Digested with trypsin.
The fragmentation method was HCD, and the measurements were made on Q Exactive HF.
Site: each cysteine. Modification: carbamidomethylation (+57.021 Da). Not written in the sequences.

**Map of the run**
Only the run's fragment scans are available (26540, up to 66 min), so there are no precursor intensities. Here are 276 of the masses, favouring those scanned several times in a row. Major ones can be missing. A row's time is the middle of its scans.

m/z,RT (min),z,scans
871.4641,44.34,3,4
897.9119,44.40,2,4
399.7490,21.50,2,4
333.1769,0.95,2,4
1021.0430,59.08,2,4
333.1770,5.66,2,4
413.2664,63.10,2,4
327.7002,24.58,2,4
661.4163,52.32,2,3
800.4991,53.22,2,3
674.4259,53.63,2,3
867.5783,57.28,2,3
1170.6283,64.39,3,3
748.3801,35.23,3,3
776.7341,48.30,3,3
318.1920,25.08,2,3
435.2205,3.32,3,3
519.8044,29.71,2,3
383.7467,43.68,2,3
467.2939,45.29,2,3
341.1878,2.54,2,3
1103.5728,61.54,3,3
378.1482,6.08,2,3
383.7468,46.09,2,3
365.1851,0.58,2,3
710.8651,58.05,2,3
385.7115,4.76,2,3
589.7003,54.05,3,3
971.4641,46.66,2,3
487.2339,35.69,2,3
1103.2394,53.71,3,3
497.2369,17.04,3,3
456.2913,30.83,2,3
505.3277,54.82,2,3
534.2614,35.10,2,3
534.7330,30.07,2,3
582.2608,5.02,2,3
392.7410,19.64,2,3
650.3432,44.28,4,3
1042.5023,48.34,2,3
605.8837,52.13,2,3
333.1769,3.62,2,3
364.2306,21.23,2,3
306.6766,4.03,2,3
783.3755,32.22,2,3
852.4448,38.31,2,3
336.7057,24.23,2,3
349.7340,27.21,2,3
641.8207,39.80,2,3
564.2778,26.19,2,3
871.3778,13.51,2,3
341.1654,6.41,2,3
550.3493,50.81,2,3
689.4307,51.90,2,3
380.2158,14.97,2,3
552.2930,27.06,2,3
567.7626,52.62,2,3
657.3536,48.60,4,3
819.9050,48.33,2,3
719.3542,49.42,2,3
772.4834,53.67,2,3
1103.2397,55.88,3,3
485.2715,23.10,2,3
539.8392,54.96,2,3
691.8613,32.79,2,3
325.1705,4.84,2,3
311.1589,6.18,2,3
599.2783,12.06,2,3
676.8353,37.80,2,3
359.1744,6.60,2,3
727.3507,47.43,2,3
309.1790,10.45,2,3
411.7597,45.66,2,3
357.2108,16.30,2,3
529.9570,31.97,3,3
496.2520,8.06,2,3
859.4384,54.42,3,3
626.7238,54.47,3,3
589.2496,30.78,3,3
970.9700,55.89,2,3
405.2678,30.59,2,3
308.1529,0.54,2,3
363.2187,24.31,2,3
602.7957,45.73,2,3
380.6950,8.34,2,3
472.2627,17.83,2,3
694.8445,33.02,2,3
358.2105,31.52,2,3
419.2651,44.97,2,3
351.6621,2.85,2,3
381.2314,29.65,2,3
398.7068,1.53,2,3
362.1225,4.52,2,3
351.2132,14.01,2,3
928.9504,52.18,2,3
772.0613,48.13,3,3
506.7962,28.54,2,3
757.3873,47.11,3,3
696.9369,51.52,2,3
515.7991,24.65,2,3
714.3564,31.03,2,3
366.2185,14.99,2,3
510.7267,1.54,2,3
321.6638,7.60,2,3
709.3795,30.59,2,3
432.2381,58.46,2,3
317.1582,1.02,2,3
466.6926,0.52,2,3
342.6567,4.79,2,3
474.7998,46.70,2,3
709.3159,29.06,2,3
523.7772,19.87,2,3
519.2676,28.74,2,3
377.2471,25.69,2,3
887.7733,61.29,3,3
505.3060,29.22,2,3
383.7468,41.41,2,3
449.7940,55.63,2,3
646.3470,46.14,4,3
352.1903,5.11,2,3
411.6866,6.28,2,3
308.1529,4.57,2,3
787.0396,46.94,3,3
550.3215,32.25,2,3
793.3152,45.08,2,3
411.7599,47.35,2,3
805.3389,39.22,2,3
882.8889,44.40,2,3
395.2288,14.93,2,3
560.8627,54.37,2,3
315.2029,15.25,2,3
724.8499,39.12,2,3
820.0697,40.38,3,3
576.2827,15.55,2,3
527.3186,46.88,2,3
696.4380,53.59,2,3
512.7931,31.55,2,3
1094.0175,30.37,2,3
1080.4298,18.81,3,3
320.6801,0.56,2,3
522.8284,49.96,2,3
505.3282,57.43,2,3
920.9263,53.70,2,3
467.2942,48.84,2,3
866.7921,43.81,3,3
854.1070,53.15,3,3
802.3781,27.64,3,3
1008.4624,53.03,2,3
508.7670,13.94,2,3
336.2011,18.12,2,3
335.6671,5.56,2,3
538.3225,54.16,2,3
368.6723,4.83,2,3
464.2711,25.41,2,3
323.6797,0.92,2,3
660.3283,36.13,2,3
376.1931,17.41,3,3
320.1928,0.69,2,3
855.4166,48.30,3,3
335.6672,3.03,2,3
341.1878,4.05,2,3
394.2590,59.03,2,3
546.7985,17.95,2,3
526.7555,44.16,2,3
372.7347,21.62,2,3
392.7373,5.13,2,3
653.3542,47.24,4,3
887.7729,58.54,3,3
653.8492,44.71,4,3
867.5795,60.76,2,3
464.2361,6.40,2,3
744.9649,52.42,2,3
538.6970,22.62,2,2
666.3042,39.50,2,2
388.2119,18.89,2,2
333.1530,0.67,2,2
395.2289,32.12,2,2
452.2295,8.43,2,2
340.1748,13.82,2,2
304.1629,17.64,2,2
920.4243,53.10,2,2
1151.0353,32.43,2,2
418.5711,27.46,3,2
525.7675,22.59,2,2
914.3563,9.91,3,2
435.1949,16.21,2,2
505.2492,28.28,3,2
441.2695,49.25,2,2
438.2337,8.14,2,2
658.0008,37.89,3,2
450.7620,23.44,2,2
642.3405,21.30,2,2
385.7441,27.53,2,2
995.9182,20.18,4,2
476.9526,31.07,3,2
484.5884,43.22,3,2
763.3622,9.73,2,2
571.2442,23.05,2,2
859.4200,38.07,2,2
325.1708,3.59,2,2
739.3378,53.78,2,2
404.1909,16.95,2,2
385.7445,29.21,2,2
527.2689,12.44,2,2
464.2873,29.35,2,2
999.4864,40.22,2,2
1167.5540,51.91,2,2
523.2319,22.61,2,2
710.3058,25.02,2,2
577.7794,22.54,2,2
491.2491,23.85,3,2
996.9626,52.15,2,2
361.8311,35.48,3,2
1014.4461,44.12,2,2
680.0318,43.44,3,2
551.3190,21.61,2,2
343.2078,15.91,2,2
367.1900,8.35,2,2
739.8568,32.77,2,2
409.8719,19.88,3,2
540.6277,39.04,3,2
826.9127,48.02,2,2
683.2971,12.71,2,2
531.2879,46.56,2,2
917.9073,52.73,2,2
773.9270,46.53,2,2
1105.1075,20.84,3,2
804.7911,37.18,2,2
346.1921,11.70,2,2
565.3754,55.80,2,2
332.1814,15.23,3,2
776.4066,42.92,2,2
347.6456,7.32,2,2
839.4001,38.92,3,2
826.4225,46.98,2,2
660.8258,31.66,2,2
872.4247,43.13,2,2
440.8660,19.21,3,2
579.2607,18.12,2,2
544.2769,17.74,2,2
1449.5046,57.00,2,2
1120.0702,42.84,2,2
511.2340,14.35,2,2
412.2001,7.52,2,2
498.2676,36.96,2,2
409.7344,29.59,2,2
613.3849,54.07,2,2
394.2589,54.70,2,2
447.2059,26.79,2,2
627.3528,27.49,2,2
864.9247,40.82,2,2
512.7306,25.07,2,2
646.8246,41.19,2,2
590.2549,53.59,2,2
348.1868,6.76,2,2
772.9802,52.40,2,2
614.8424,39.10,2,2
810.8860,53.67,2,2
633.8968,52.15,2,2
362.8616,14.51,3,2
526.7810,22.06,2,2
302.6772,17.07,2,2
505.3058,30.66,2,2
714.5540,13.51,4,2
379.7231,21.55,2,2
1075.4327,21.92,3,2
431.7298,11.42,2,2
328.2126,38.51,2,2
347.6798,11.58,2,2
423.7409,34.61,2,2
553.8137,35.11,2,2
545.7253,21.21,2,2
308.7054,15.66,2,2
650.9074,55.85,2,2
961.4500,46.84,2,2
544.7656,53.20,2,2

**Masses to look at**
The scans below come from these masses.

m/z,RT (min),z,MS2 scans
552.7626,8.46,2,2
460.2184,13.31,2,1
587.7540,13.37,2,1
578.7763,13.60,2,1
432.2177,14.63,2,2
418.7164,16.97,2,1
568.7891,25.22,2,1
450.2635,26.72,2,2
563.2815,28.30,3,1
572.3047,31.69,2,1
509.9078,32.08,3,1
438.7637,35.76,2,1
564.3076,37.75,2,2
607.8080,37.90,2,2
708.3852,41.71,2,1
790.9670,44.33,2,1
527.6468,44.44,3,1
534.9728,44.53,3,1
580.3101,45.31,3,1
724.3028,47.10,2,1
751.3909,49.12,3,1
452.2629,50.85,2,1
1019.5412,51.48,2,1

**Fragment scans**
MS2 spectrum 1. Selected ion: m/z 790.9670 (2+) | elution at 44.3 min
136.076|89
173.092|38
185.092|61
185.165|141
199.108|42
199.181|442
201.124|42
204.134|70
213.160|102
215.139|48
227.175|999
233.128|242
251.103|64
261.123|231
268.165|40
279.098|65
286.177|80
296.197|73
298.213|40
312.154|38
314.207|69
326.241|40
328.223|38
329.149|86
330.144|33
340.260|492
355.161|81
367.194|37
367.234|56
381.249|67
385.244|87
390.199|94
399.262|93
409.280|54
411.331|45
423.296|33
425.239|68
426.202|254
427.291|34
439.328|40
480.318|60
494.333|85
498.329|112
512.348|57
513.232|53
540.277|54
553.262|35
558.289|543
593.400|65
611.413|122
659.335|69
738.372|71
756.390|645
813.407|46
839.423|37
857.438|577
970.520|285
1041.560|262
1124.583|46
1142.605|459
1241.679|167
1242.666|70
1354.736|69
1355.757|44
Proposed peptide: LILVTAITPTPAGEGK
Reliability: near certain, 99%
Other possibilities: n/a
Identified fragments: 173.09 = int(TA), 185.17 = int(LV-CO), 199.11 = int(TP), 199.18 = a2, 201.12 = int(VT), 204.13 = y2, 213.16 = int(LV), 215.14 = int(IT), 227.18 = b2, 268.17 = int(TAI-H2O), 286.18 = int(TAI), 296.20 = int(LVT-H2O), 314.21 = int(LVT), 326.24 = int(ILV), 340.26 = b3, 355.16 = int(PAGE), 385.24 = int(LVTA), 390.20 = y4, 411.33 = a4, 427.29 = int(ILVT), 439.33 = b4, 540.28 = y6-H2O, 553.26 = int(PTPAGE), 558.29 = y6, 593.40 = b6-H2O, 611.41 = b6, 659.34 = y7, 738.37 = y8-H2O, 756.39 = y8, 839.42 = y9-H2O, 857.44 = y9, 970.52 = y10, 1041.56 = y11, 1142.61 = y12, 1241.68 = y13

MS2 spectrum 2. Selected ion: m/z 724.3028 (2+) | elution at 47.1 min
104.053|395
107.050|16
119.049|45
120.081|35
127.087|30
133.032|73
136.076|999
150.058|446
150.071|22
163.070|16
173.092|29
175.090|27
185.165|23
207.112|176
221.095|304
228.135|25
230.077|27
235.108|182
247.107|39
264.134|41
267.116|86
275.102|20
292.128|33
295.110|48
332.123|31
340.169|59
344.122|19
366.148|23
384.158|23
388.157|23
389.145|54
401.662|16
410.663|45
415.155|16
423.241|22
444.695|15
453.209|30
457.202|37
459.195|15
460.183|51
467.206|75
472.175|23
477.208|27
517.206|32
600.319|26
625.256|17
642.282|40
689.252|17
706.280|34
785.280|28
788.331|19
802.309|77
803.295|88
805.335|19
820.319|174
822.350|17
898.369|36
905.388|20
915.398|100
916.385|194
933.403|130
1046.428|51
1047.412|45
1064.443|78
Proposed peptide: QYGGAGGDNLMYAM
Reliability: near certain, 99%
Other possibilities: n/a
Identified fragments: 104.05 = immonium M, 136.08 = immonium Y, 150.06 = y1, 207.11 = int(YA-CO), 221.10 = y2, 228.14 = int(NL), 230.08 = int(DN), 235.11 = int(YA), 264.13 = a2, 267.12 = int(MY-CO), 275.10 = b2-NH3, 292.13 = b2, 295.11 = int(MY), 332.12 = b3-NH3, 344.12 = int(GGDN), 366.15 = y3-H2O, 384.16 = y3, 388.16 = b4-H2O, 389.15 = b4-NH3, 459.20 = b5-H2O, 460.18 = b5-NH3, 477.21 = b5, 517.21 = b6-NH3, 689.25 = b8-NH3, 706.28 = b8, 802.31 = b9-H2O, 803.30 = b9-NH3, 820.32 = b9, 915.40 = b10-H2O, 916.39 = b10-NH3, 933.40 = b10, 1046.43 = b11-H2O, 1047.41 = b11-NH3, 1064.44 = b11

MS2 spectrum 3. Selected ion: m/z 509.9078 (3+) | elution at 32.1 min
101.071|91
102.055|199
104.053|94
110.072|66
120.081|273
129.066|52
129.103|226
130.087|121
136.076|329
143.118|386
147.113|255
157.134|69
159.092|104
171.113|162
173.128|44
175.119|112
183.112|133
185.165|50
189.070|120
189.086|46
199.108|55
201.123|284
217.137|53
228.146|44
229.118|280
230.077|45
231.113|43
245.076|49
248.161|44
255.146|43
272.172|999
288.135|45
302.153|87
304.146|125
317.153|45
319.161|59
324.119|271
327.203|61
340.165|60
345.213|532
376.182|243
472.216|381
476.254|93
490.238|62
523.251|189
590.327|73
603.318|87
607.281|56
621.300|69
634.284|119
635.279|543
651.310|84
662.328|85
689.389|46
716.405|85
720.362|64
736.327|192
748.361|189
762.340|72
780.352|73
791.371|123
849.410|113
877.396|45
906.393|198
Proposed peptide: AREDYLEQFGGDK
Reliability: near certain, 99%
Other possibilities: n/a
Identified fragments: 101.07 = immonium Q, 102.06 = immonium E, 120.08 = immonium F, 129.10 = y1-H2O, 130.09 = y1-NH3, 136.08 = immonium Y, 147.11 = y1, 228.15 = b2, 230.08 = int(GGD), 317.15 = y6-H2O²⁺, 319.16 = y3, 340.17 = b3-NH3, 376.18 = y4, 472.22 = b4, 523.25 = y5, 607.28 = a5, 634.28 = y6-NH3, 635.28 = b5, 651.31 = y6, 748.36 = b6, 762.34 = y7-H2O, 780.35 = y7
Likely interfering peptide: MGILLSNNR (2+), giving 175.12 = y1, 189.07 = b2, 302.15 = b3, 490.24 = y4, 603.32 = y5, 716.41 = y6

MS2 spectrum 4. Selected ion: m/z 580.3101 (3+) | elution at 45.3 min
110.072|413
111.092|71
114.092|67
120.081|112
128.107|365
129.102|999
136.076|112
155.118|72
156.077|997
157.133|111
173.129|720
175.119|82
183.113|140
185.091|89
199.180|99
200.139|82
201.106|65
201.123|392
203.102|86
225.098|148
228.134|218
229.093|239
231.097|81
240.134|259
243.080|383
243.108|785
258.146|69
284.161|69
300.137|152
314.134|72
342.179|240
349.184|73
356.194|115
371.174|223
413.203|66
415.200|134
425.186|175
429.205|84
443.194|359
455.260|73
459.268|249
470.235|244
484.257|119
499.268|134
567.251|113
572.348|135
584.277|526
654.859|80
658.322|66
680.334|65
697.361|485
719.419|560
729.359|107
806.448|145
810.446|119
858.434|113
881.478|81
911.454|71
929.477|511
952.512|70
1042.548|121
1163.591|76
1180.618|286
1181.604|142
Proposed peptide: VTTEKPMAAILNNLSH
Reliability: near certain, 99%
Other possibilities: n/a
Identified fragments: 110.07 = immonium H, 156.08 = y1, 173.13 = a2, 183.11 = b2-H2O, 185.09 = int(TT-H2O), 200.14 = int(LN-CO), 201.12 = b2, 203.10 = int(TT), 225.10 = y2-H2O, 228.13 = int(LN), 229.09 = int(NN), 231.10 = int(TE), 240.13 = int(EK-H2O), 243.11 = y2, 258.15 = int(EK), 284.16 = b3-H2O, 300.14 = int(PMA), 342.18 = int(LNN), 349.18 = y6²⁺, 356.19 = y3, 371.17 = int(PMAA), 413.20 = b4-H2O, 429.21 = int(NNLS), 455.26 = int(ILNN), 470.24 = y4, 484.26 = int(PMAAI), 567.25 = y5-NH3, 584.28 = y5, 654.86 = y12²⁺, 680.33 = y6-NH3, 697.36 = y6, 810.45 = y7, 858.43 = b8, 881.48 = y8, 911.45 = b9-H2O, 929.48 = b9, 952.51 = y9, 1042.55 = b10, 1163.59 = y11-NH3, 1180.62 = y11

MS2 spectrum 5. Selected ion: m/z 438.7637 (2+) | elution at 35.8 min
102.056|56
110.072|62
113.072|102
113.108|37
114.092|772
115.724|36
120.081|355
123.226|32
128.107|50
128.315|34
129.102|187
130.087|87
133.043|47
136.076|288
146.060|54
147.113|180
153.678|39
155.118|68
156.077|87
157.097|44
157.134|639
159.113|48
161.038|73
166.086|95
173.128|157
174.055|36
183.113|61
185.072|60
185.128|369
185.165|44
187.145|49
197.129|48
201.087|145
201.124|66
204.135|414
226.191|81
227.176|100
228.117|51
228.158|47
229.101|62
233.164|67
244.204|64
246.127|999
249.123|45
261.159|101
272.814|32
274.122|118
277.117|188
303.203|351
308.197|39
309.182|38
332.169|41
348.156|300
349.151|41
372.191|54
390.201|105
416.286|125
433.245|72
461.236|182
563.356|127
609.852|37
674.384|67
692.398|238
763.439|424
Proposed peptide: IAEFLVGK
Reliability: near certain, 99%
Other possibilities: n/a
Identified fragments: 102.06 = immonium E, 120.08 = immonium F, 129.10 = y1-H2O, 130.09 = y1-NH3, 147.11 = y1, 157.13 = a2, 185.13 = b2, 204.14 = y2, 303.20 = y3, 348.16 = int(AEF), 372.19 = int(EFL-H2O), 390.20 = int(EFL), 416.29 = y4, 433.25 = a4, 461.24 = b4, 563.36 = y5, 674.38 = y6-H2O, 692.40 = y6, 763.44 = y7

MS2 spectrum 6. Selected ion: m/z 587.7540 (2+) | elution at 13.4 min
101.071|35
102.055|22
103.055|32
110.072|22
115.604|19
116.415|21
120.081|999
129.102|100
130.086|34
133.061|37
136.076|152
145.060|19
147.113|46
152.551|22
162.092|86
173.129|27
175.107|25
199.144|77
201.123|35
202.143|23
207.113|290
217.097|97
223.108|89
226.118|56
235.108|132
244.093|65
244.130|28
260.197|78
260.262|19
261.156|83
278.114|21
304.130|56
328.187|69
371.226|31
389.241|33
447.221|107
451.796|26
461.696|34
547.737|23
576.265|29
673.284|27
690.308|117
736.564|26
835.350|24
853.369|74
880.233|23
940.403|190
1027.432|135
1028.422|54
Proposed peptide: FSSYNEGENK
Reliability: near certain, 99%
Other possibilities: n/a
Identified fragments: 102.06 = immonium E, 120.08 = immonium F, 129.10 = y1-H2O, 130.09 = y1-NH3, 136.08 = immonium Y, 147.11 = y1, 207.11 = a2, 217.10 = b2-H2O, 235.11 = b2, 244.09 = int(NE), 244.13 = y2-NH3, 261.16 = y2, 278.11 = int(YN), 304.13 = b3-H2O, 447.22 = y4, 461.70 = y8-H2O²⁺, 576.27 = y5, 673.28 = y6-NH3, 690.31 = y6, 853.37 = y7, 940.40 = y8, 1027.43 = y9

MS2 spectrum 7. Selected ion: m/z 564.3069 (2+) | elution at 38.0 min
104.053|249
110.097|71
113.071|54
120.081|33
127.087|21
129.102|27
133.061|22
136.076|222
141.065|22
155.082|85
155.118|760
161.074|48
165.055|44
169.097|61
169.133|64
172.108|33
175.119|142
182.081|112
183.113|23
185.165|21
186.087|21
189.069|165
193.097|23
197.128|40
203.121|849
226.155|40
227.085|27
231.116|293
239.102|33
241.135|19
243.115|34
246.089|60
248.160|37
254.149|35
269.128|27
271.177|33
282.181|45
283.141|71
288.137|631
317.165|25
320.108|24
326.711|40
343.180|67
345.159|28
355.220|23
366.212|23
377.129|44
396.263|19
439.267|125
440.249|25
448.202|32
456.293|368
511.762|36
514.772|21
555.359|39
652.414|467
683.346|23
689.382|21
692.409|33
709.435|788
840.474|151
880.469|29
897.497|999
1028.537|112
Proposed peptide: VMGMGPVPAIR
Reliability: near certain, 99%
Other possibilities: n/a
Identified fragments: 104.05 = immonium M, 127.09 = int(GP-CO), 155.08 = int(GP), 161.07 = int(MG-CO), 169.10 = int(PA), 169.13 = int(PV-CO), 175.12 = y1, 189.07 = int(MG), 197.13 = int(PV), 203.12 = a2, 231.12 = b2, 246.09 = int(GMG), 254.15 = int(GPV), 271.18 = y2-NH3, 282.18 = int(PAI), 288.14 = b3, 320.11 = int(MGM), 326.71 = y6²⁺, 355.22 = y7²⁺, 377.13 = int(MGMG), 439.27 = y4-NH3, 456.29 = y4, 514.77 = y10²⁺, 555.36 = y5, 652.41 = y6, 692.41 = y7-NH3, 709.44 = y7, 840.47 = y8, 880.47 = y9-NH3, 897.50 = y9, 1028.54 = y10

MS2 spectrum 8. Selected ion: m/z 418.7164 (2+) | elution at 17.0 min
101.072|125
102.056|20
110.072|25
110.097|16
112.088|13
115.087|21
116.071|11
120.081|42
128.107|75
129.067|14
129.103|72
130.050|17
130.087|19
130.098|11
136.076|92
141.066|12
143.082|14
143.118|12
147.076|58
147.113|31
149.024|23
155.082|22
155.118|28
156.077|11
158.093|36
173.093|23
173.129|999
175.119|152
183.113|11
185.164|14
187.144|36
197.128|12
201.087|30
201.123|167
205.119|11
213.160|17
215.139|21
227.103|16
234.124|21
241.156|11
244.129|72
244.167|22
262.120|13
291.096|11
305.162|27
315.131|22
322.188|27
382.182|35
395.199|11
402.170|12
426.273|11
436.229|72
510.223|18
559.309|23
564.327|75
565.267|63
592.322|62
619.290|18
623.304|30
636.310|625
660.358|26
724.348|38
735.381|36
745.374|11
Proposed peptide: TVAENFR
Reliability: near certain, 99%
Other possibilities: n/a
Identified fragments: 102.06 = immonium E, 112.09 = immonium R-NH3, 120.08 = immonium F, 158.09 = y1-NH3, 173.09 = int(AE-CO), 173.13 = a2, 175.12 = y1, 183.11 = b2-H2O, 201.09 = int(AE), 201.12 = b2, 234.12 = int(NF-CO), 244.17 = a3, 262.12 = int(NF), 305.16 = y2-NH3, 315.13 = int(AEN), 322.19 = y2, 436.23 = y3, 565.27 = y4, 619.29 = y5-NH3, 636.31 = y5, 735.38 = y6

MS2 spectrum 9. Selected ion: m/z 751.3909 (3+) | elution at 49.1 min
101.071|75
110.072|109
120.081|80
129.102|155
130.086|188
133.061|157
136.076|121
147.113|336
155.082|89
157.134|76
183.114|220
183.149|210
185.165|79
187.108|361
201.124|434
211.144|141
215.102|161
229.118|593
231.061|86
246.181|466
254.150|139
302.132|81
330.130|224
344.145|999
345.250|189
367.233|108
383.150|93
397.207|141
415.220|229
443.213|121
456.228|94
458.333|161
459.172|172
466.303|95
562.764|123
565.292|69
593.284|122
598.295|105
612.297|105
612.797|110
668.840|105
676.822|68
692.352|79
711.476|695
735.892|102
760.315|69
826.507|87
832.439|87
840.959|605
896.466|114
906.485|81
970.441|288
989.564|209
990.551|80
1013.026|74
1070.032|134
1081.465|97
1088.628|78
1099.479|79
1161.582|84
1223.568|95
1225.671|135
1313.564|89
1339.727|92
Proposed peptide: IDDVEPIMNHVYDPGVLVVK
Reliability: near certain, 99%
Other possibilities: n/a
Identified fragments: 110.07 = immonium H, 129.10 = y1-H2O, 130.09 = y1-NH3, 136.08 = immonium Y, 147.11 = y1, 155.08 = int(PG), 183.15 = int(PI-CO), 187.11 = int(DV-CO), 201.12 = a2, 211.14 = int(PI), 215.10 = int(DV), 229.12 = b2, 231.06 = int(DD), 246.18 = y2, 254.15 = int(PGV), 330.13 = int(DDV), 344.15 = b3, 345.25 = y3, 367.23 = int(PGVL), 383.15 = int(MNH), 415.22 = a4, 443.21 = b4, 456.23 = int(PIMN), 458.33 = y4, 459.17 = int(DDVE), 466.30 = int(PGVLV), 593.28 = int(PIMNH), 692.35 = int(PIMNHV), 711.48 = y7, 735.89 = y13²⁺, 826.51 = y8, 832.44 = y15-NH3²⁺, 840.96 = y15²⁺, 989.56 = y9, 1070.03 = y19²⁺, 1088.63 = y10, 1339.73 = y12

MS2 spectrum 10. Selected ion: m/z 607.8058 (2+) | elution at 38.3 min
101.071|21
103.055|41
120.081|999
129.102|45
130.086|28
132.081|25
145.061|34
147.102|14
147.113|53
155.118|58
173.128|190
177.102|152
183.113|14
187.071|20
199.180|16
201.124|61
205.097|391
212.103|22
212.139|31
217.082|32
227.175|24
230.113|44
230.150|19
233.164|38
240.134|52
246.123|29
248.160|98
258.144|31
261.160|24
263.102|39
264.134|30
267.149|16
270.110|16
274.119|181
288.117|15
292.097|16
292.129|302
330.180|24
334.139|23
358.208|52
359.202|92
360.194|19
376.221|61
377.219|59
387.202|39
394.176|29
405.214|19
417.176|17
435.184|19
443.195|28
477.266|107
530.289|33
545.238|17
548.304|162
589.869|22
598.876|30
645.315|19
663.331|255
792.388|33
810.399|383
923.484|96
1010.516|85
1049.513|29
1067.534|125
Proposed peptide: FGSLFDATQTK
Reliability: near certain, 99%
Other possibilities: n/a
Identified fragments: 101.07 = immonium Q, 120.08 = immonium F, 129.10 = y1-H2O, 130.09 = y1-NH3, 145.06 = int(GS), 147.11 = y1, 173.13 = int(SL-CO), 177.10 = a2, 183.11 = int(SL-H2O), 187.07 = int(DA), 201.12 = int(SL), 205.10 = b2, 212.10 = int(TQ-H2O), 230.11 = int(TQ), 230.15 = y2-H2O, 233.16 = int(LF-CO), 240.13 = int(GSL-H2O), 248.16 = y2, 258.14 = int(GSL), 261.16 = int(LF), 263.10 = int(FD), 264.13 = a3, 270.11 = int(DAT-H2O), 274.12 = b3-H2O, 288.12 = int(DAT), 292.13 = b3, 334.14 = int(FDA), 358.21 = y3-H2O, 376.22 = y3, 377.22 = a4, 387.20 = b4-H2O, 405.21 = b4, 477.27 = y4, 530.29 = y5-H2O, 548.30 = y5, 645.32 = y6-H2O, 663.33 = y6, 792.39 = y7-H2O, 810.40 = y7, 923.48 = y8, 1010.52 = y9, 1067.53 = y10

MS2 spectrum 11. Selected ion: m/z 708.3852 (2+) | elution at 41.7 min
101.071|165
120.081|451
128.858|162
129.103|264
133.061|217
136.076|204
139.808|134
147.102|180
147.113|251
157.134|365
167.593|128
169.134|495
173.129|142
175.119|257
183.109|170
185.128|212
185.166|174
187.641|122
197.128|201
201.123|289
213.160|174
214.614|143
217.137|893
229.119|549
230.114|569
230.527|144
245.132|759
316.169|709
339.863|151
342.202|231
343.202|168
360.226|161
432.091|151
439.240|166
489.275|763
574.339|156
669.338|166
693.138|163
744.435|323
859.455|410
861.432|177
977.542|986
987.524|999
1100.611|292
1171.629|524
Proposed peptide: IMALGADAVQLGTR
Reliability: near certain, 99%
Other possibilities: n/a
Identified fragments: 101.07 = immonium Q, 175.12 = y1, 217.14 = a2, 245.13 = b2, 316.17 = b3, 574.34 = y5, 744.44 = y7, 859.46 = y8, 987.52 = y10, 1100.61 = y11, 1171.63 = y12

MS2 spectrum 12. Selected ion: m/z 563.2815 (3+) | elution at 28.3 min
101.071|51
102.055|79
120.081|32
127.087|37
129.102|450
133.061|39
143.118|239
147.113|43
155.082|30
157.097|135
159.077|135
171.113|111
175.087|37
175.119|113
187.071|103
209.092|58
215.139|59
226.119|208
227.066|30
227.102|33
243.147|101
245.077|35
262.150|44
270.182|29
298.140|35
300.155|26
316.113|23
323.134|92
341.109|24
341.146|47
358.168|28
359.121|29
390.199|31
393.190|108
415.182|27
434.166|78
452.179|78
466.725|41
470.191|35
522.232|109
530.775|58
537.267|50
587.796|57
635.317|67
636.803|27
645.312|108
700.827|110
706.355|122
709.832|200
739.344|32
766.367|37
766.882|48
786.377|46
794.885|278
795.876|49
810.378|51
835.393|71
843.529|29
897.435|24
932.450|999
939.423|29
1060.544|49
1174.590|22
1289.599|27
Proposed peptide: VGIEDNKPEAIESMR
Reliability: near certain, 99%
Other possibilities: n/a
Identified fragments: 102.06 = immonium E, 129.10 = a2, 143.12 = int(GI-CO), 157.10 = b2, 171.11 = int(GI), 175.12 = y1, 209.09 = int(PE-H2O), 227.07 = int(ED-H2O), 227.10 = int(PE), 243.15 = int(NK), 245.08 = int(ED), 270.18 = b3, 298.14 = int(PEA), 300.16 = int(GIE), 341.11 = int(EDN-H2O), 359.12 = int(EDN), 393.19 = y3, 415.18 = int(GIED), 466.73 = y8²⁺, 522.23 = y4, 530.78 = y9²⁺, 587.80 = y10²⁺, 635.32 = y5, 636.80 = y11-NH3²⁺, 645.31 = y11²⁺, 700.83 = y12-H2O²⁺, 706.36 = y6, 709.83 = y12²⁺, 766.37 = y13²⁺, 786.38 = y14-NH3²⁺, 794.89 = y14²⁺, 835.39 = y7, 932.45 = y8, 1060.54 = y9, 1174.59 = y10

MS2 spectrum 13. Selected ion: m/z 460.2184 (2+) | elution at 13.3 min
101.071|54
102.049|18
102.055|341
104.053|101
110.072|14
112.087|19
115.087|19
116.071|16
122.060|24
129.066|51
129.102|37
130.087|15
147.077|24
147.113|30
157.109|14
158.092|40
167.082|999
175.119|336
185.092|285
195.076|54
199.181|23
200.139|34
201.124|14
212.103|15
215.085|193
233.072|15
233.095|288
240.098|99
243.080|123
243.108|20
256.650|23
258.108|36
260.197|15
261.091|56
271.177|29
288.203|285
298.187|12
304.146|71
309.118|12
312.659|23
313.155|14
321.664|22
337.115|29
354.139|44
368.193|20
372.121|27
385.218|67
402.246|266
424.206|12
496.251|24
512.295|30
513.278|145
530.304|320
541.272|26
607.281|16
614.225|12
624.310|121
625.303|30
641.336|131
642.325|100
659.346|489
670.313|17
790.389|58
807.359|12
Proposed peptide: EMEQNLR
Reliability: near certain, 99%
Other possibilities: n/a
Identified fragments: 101.07 = immonium Q, 102.06 = a1, 104.05 = immonium M, 112.09 = immonium R-NH3, 157.11 = y1-H2O, 158.09 = y1-NH3, 175.12 = y1, 233.10 = a2, 240.10 = int(EQ-H2O), 243.08 = b2-H2O, 243.11 = int(QN), 258.11 = int(EQ), 261.09 = b2, 271.18 = y2-NH3, 288.20 = y2, 321.66 = y5-NH3²⁺, 372.12 = b3-H2O, 385.22 = y3-NH3, 402.25 = y3, 512.30 = y4-H2O, 513.28 = y4-NH3, 530.30 = y4, 614.23 = b5-H2O, 641.34 = y5-H2O, 642.33 = y5-NH3, 659.35 = y5, 790.39 = y6

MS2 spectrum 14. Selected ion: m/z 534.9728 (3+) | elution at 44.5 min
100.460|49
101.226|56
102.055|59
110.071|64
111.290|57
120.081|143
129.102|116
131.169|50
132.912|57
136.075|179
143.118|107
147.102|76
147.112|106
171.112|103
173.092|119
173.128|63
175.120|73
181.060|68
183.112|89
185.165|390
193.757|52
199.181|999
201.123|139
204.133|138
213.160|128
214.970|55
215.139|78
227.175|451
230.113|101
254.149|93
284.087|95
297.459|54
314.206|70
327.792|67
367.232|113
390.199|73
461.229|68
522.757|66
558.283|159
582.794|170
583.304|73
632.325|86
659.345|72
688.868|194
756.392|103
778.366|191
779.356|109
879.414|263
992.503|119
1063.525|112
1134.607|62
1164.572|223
Proposed peptide: not identified

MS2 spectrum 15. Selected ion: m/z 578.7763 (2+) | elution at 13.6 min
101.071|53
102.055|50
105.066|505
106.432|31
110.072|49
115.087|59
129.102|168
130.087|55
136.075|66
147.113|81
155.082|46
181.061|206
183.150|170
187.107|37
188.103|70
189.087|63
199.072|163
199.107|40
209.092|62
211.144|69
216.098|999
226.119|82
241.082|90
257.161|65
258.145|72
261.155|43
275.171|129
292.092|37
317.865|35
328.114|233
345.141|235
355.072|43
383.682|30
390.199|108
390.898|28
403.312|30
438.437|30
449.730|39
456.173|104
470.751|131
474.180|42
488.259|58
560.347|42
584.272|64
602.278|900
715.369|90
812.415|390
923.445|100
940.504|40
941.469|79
Proposed peptide: SQEPIPDDQK
Reliability: near certain, 99%
Other possibilities: n/a
Identified fragments: 101.07 = immonium Q, 102.06 = immonium E, 129.10 = y1-H2O, 130.09 = y1-NH3, 147.11 = y1, 183.15 = int(PI-CO), 188.10 = a2, 199.07 = b2-NH3, 211.14 = int(PI), 216.10 = b2, 257.16 = y2-H2O, 258.15 = y2-NH3, 275.17 = y2, 328.11 = b3-NH3, 345.14 = b3, 390.20 = y3, 456.17 = int(PDDQ), 584.27 = y5-H2O, 602.28 = y5, 715.37 = y6, 812.42 = y7, 923.45 = y8-H2O

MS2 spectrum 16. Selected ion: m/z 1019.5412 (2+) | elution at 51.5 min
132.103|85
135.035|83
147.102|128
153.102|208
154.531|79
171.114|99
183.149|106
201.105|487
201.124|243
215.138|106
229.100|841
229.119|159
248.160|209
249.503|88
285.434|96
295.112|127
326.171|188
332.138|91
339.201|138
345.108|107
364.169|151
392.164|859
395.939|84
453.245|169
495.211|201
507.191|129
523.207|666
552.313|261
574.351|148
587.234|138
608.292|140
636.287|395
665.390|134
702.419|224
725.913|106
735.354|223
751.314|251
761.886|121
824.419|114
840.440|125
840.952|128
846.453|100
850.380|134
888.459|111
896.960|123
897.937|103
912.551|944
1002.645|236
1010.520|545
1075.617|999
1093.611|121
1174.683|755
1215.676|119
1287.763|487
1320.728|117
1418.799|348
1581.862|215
Proposed peptide: DIPMYMIVYPLQNVITK
Reliability: near certain, 99%
Other possibilities: n/a
Identified fragments: 201.11 = int(PM-CO), 201.12 = a2, 215.14 = int(IT), 229.10 = int(PM), 229.12 = b2, 248.16 = y2, 295.11 = int(MY), 326.17 = b3, 339.20 = int(PLQ), 392.16 = int(PMY), 453.25 = int(PLQN), 523.21 = int(PMYM), 552.31 = int(PLQNV), 574.35 = y5, 636.29 = int(PMYMI), 702.42 = y6, 735.35 = int(PMYMIV), 751.31 = b6, 896.96 = y15-NH3²⁺, 912.55 = y8, 1010.52 = precursor-H2O²⁺, 1075.62 = y9, 1174.68 = y10, 1287.76 = y11, 1418.80 = y12, 1581.86 = y13

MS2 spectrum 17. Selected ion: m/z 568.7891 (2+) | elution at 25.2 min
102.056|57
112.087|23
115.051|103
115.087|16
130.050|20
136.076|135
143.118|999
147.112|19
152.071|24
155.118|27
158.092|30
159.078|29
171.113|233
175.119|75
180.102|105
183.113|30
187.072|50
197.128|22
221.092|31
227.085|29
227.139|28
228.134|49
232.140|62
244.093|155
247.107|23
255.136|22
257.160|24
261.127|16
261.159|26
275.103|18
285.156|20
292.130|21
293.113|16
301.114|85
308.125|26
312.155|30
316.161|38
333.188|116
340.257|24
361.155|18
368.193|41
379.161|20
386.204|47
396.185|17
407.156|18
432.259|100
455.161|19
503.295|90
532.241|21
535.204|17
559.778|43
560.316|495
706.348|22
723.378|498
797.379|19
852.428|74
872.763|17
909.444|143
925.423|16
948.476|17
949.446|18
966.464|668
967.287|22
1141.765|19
Proposed peptide: GIGGEYGAVTGR
Reliability: near certain, 99%
Other possibilities: n/a
Identified fragments: 102.06 = immonium E, 112.09 = immonium R-NH3, 115.05 = int(GG), 136.08 = immonium Y, 143.12 = a2, 158.09 = y1-NH3, 159.08 = int(TG), 171.11 = b2, 175.12 = y1, 187.07 = int(GE), 221.09 = int(YG), 228.13 = b3, 232.14 = y2, 244.09 = int(GGE), 257.16 = a4, 275.10 = int(EY-H2O), 285.16 = b4, 292.13 = int(YGA), 293.11 = int(EY), 316.16 = y3-NH3, 333.19 = y3, 396.19 = b5-H2O, 407.16 = int(GGEY), 432.26 = y4, 503.30 = y5, 559.78 = precursor-H2O²⁺, 560.32 = y6, 706.35 = y7-NH3, 723.38 = y7, 852.43 = y8, 909.44 = y9, 949.45 = y10-NH3, 966.46 = y10

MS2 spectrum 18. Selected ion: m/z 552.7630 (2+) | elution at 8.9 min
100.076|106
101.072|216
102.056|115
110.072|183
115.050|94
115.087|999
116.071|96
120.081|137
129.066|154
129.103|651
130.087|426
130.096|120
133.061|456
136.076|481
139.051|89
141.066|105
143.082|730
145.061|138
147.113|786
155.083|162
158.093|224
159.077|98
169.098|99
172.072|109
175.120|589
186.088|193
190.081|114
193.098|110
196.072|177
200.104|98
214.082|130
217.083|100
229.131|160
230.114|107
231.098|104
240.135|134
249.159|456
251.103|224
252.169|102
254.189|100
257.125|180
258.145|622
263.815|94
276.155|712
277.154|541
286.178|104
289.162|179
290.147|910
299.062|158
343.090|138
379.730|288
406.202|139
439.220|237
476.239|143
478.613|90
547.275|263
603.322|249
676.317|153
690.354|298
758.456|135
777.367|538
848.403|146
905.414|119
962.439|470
Proposed peptide: AAGGATEAAEEK
Reliability: near certain, 99%
Other possibilities: n/a
Identified fragments: 102.06 = immonium E, 115.09 = a2, 129.10 = y1-H2O, 130.09 = y1-NH3, 143.08 = b2, 147.11 = y1, 186.09 = int(AGG), 200.10 = b3, 229.13 = a4, 230.11 = int(GAT), 257.13 = b4, 258.15 = y2-H2O, 276.16 = y2, 476.24 = y4, 547.28 = y5, 676.32 = y6, 777.37 = y7, 848.40 = y8, 905.41 = y9, 962.44 = y10

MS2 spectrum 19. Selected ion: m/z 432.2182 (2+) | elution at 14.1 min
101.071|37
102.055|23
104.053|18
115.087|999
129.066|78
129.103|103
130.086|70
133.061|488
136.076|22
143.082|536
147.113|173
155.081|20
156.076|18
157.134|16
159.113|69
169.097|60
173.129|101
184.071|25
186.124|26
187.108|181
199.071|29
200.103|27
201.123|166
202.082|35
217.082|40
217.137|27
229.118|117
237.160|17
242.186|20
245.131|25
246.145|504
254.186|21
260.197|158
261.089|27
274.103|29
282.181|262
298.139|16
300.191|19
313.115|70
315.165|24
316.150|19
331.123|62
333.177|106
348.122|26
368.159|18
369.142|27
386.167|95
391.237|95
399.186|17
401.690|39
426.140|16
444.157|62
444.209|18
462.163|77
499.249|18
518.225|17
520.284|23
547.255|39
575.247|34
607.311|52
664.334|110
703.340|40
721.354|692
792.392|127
Proposed peptide: AAGGSEMLK
Reliability: near certain, 99%
Other possibilities: n/a
Identified fragments: 101.07 = int(AG-CO), 102.06 = immonium E, 104.05 = immonium M, 115.09 = a2, 129.07 = int(AG), 129.10 = y1-H2O, 130.09 = y1-NH3, 143.08 = b2, 147.11 = y1, 184.07 = int(GGS-H2O), 199.07 = int(SE-H2O), 200.10 = b3, 202.08 = int(GGS), 217.08 = int(SE), 217.14 = int(ML-CO), 242.19 = y2-H2O, 245.13 = int(ML), 260.20 = y2, 261.09 = int(EM), 274.10 = int(GSE), 331.12 = int(GGSE), 348.12 = int(SEM), 391.24 = y3, 520.28 = y4, 607.31 = y5, 664.33 = y6, 703.34 = y7-H2O, 721.35 = y7, 792.39 = y8

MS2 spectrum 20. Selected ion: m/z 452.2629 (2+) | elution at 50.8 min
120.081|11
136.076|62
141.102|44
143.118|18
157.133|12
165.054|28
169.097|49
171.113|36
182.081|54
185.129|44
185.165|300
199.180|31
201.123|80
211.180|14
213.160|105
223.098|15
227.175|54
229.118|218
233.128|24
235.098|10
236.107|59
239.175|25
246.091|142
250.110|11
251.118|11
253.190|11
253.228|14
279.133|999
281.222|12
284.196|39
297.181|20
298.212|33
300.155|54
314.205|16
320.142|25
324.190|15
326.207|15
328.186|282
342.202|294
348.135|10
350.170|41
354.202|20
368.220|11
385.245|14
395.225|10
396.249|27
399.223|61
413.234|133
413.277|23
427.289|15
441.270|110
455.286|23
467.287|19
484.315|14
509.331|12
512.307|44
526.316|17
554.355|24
Proposed peptide: VIDLLAPY
Reliability: near certain, 98%
Other possibilities: n/a
Identified fragments: 136.08 = immonium Y, 141.10 = int(AP-CO), 157.13 = int(LA-CO), 169.10 = int(AP), 182.08 = y1, 185.13 = int(LA), 185.17 = a2, 199.18 = int(LL-CO), 201.12 = int(ID-CO), 213.16 = b2, 227.18 = int(LL), 229.12 = int(ID), 279.13 = y2, 298.21 = int(LLA), 328.19 = b3, 342.20 = int(IDL), 350.17 = y3, 413.28 = a4, 441.27 = b4, 455.29 = int(IDLL), 554.36 = b5

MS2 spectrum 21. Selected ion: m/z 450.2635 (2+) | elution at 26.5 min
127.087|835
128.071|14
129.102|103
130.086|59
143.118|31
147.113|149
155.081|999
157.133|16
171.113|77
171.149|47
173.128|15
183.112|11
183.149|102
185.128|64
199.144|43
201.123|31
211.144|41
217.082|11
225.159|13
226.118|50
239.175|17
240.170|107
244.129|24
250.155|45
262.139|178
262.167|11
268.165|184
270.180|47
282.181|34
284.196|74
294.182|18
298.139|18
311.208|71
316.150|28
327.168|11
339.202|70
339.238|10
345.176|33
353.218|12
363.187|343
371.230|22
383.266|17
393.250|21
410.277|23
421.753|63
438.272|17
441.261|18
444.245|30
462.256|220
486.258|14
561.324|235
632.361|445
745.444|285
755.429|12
Proposed peptide: GPLAVVTDK
Reliability: near certain, 99%
Other possibilities: n/a
Identified fragments: 127.09 = a2, 129.10 = y1-H2O, 130.09 = y1-NH3, 143.12 = int(AV-CO), 147.11 = y1, 155.08 = b2, 157.13 = int(LA-CO), 171.11 = int(AV), 171.15 = int(VV-CO), 173.13 = int(VT-CO), 183.11 = int(VT-H2O), 183.15 = int(PL-CO), 185.13 = int(LA), 199.14 = int(VV), 201.12 = int(VT), 211.14 = int(PL), 217.08 = int(TD), 240.17 = a3, 244.13 = y2-H2O, 250.16 = b3-H2O, 262.14 = y2, 268.17 = b3, 270.18 = int(AVV), 282.18 = int(PLA), 284.20 = int(LAV), 298.14 = int(VTD-H2O), 311.21 = a4, 316.15 = int(VTD), 339.20 = b4, 345.18 = y3-H2O, 363.19 = y3, 371.23 = int(AVVT), 383.27 = int(LAVV), 410.28 = a5, 421.75 = y8²⁺, 438.27 = b5, 441.26 = precursor-H2O²⁺, 444.25 = y4-H2O, 462.26 = y4, 561.32 = y5, 632.36 = y6, 745.44 = y7

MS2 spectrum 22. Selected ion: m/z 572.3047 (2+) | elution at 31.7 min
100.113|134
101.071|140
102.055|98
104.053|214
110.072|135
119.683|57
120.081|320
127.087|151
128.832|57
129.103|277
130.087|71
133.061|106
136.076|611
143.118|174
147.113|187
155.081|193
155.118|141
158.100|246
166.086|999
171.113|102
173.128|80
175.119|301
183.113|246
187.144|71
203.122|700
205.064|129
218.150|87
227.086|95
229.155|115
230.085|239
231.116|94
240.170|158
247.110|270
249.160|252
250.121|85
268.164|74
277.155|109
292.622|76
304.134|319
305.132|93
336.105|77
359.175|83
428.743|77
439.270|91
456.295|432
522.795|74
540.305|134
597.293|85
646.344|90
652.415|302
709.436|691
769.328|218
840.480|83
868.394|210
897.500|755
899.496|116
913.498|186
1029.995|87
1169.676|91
Against scan 7, the neutral mass is about 16.00 Da heavier. Shared peaks include that scan's y1, y4, y6, y7, y8 and y9. Shifted by that mass: that scan's b2 to 247.11, b3 to 304.13.
Proposed peptide: VM[Oxidation]GMGPVPAIR
Reliability: near certain, 99%
Other possibilities: n/a
Identified fragments: 104.05 = immonium M, 175.12 = y1, 183.11 = b2-CH4SO, 247.11 = b2, 268.16 = int(VPA), 304.13 = b3, 336.11 = int(M[Oxidation]GM), 439.27 = y4-NH3, 456.30 = y4, 540.31 = precursor-CH4SO²⁺, 652.42 = y6, 709.44 = y7, 840.48 = y8, 897.50 = y9

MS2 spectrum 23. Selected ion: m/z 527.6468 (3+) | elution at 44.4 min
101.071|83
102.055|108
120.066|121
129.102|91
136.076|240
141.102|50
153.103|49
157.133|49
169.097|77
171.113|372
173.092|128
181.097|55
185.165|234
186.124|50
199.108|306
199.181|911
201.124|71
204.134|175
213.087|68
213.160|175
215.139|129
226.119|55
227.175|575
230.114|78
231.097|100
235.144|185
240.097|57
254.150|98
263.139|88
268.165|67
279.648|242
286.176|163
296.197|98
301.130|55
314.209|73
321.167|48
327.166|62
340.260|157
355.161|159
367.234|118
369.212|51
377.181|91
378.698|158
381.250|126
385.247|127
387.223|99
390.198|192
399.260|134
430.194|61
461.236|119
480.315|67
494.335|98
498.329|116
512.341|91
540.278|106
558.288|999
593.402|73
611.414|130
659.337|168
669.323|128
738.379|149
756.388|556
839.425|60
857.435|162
The same neutral mass as scan 1, at another charge and at about the same time. The peaks in common include that scan's b3, b6, y2, y4, y6, y7, y8 and y9.
Proposed peptide: LILVTAITPTPAGEGK
Reliability: near certain, 99%
Other possibilities: n/a
Identified fragments: 102.06 = immonium E, 129.10 = y1-H2O, 141.10 = int(PA-CO), 169.10 = int(PA), 171.11 = int(TP-CO), 173.09 = int(TA), 181.10 = int(TP-H2O), 185.17 = int(LV-CO), 186.12 = y2-H2O, 199.11 = int(TP), 199.18 = a2, 201.12 = int(VT), 204.13 = y2, 213.16 = int(LV), 215.14 = int(IT), 226.12 = int(PAG), 227.18 = b2, 268.17 = int(TAI-H2O), 279.65 = y6²⁺, 286.18 = int(TAI), 296.20 = int(LVT-H2O), 314.21 = int(LVT), 321.17 = y7-H2O²⁺, 327.17 = int(TPAG), 340.26 = b3, 355.16 = int(PAGE), 378.70 = y8²⁺, 385.25 = int(LVTA), 387.22 = int(TAIT), 390.20 = y4, 461.24 = y5, 540.28 = y6-H2O, 558.29 = y6, 593.40 = b6-H2O, 611.41 = b6, 659.34 = y7, 738.38 = y8-H2O, 756.39 = y8, 839.43 = y9-H2O, 857.44 = y9

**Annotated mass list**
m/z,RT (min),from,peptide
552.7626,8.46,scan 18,AAGGATEAAEEK
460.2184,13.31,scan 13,EMEQNLR
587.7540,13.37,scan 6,FSSYNEGENK
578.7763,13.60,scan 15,SQEPIPDDQK
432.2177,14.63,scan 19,AAGGSEMLK
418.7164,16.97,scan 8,TVAENFR
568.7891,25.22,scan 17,GIGGEYGAVTGR
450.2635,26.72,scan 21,GPLAVVTDK
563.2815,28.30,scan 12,VGIEDNKPEAIESMR
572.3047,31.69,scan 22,VM[Oxidation]GMGPVPAIR
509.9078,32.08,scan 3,AREDYLEQFGGDK
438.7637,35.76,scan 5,IAEFLVGK
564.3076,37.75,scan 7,VMGMGPVPAIR
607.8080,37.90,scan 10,FGSLFDATQTK
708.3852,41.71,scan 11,IMALGADAVQLGTR
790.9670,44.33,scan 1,LILVTAITPTPAGEGK
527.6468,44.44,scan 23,LILVTAITPTPAGEGK
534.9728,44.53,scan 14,not assigned
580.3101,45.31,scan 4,VTTEKPMAAILNNLSH
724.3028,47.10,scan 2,QYGGAGGDNLMYAM
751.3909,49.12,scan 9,IDDVEPIMNHVYDPGVLVVK
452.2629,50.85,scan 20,VIDLLAPY
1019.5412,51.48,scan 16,DIPMYMIVYPLQNVITK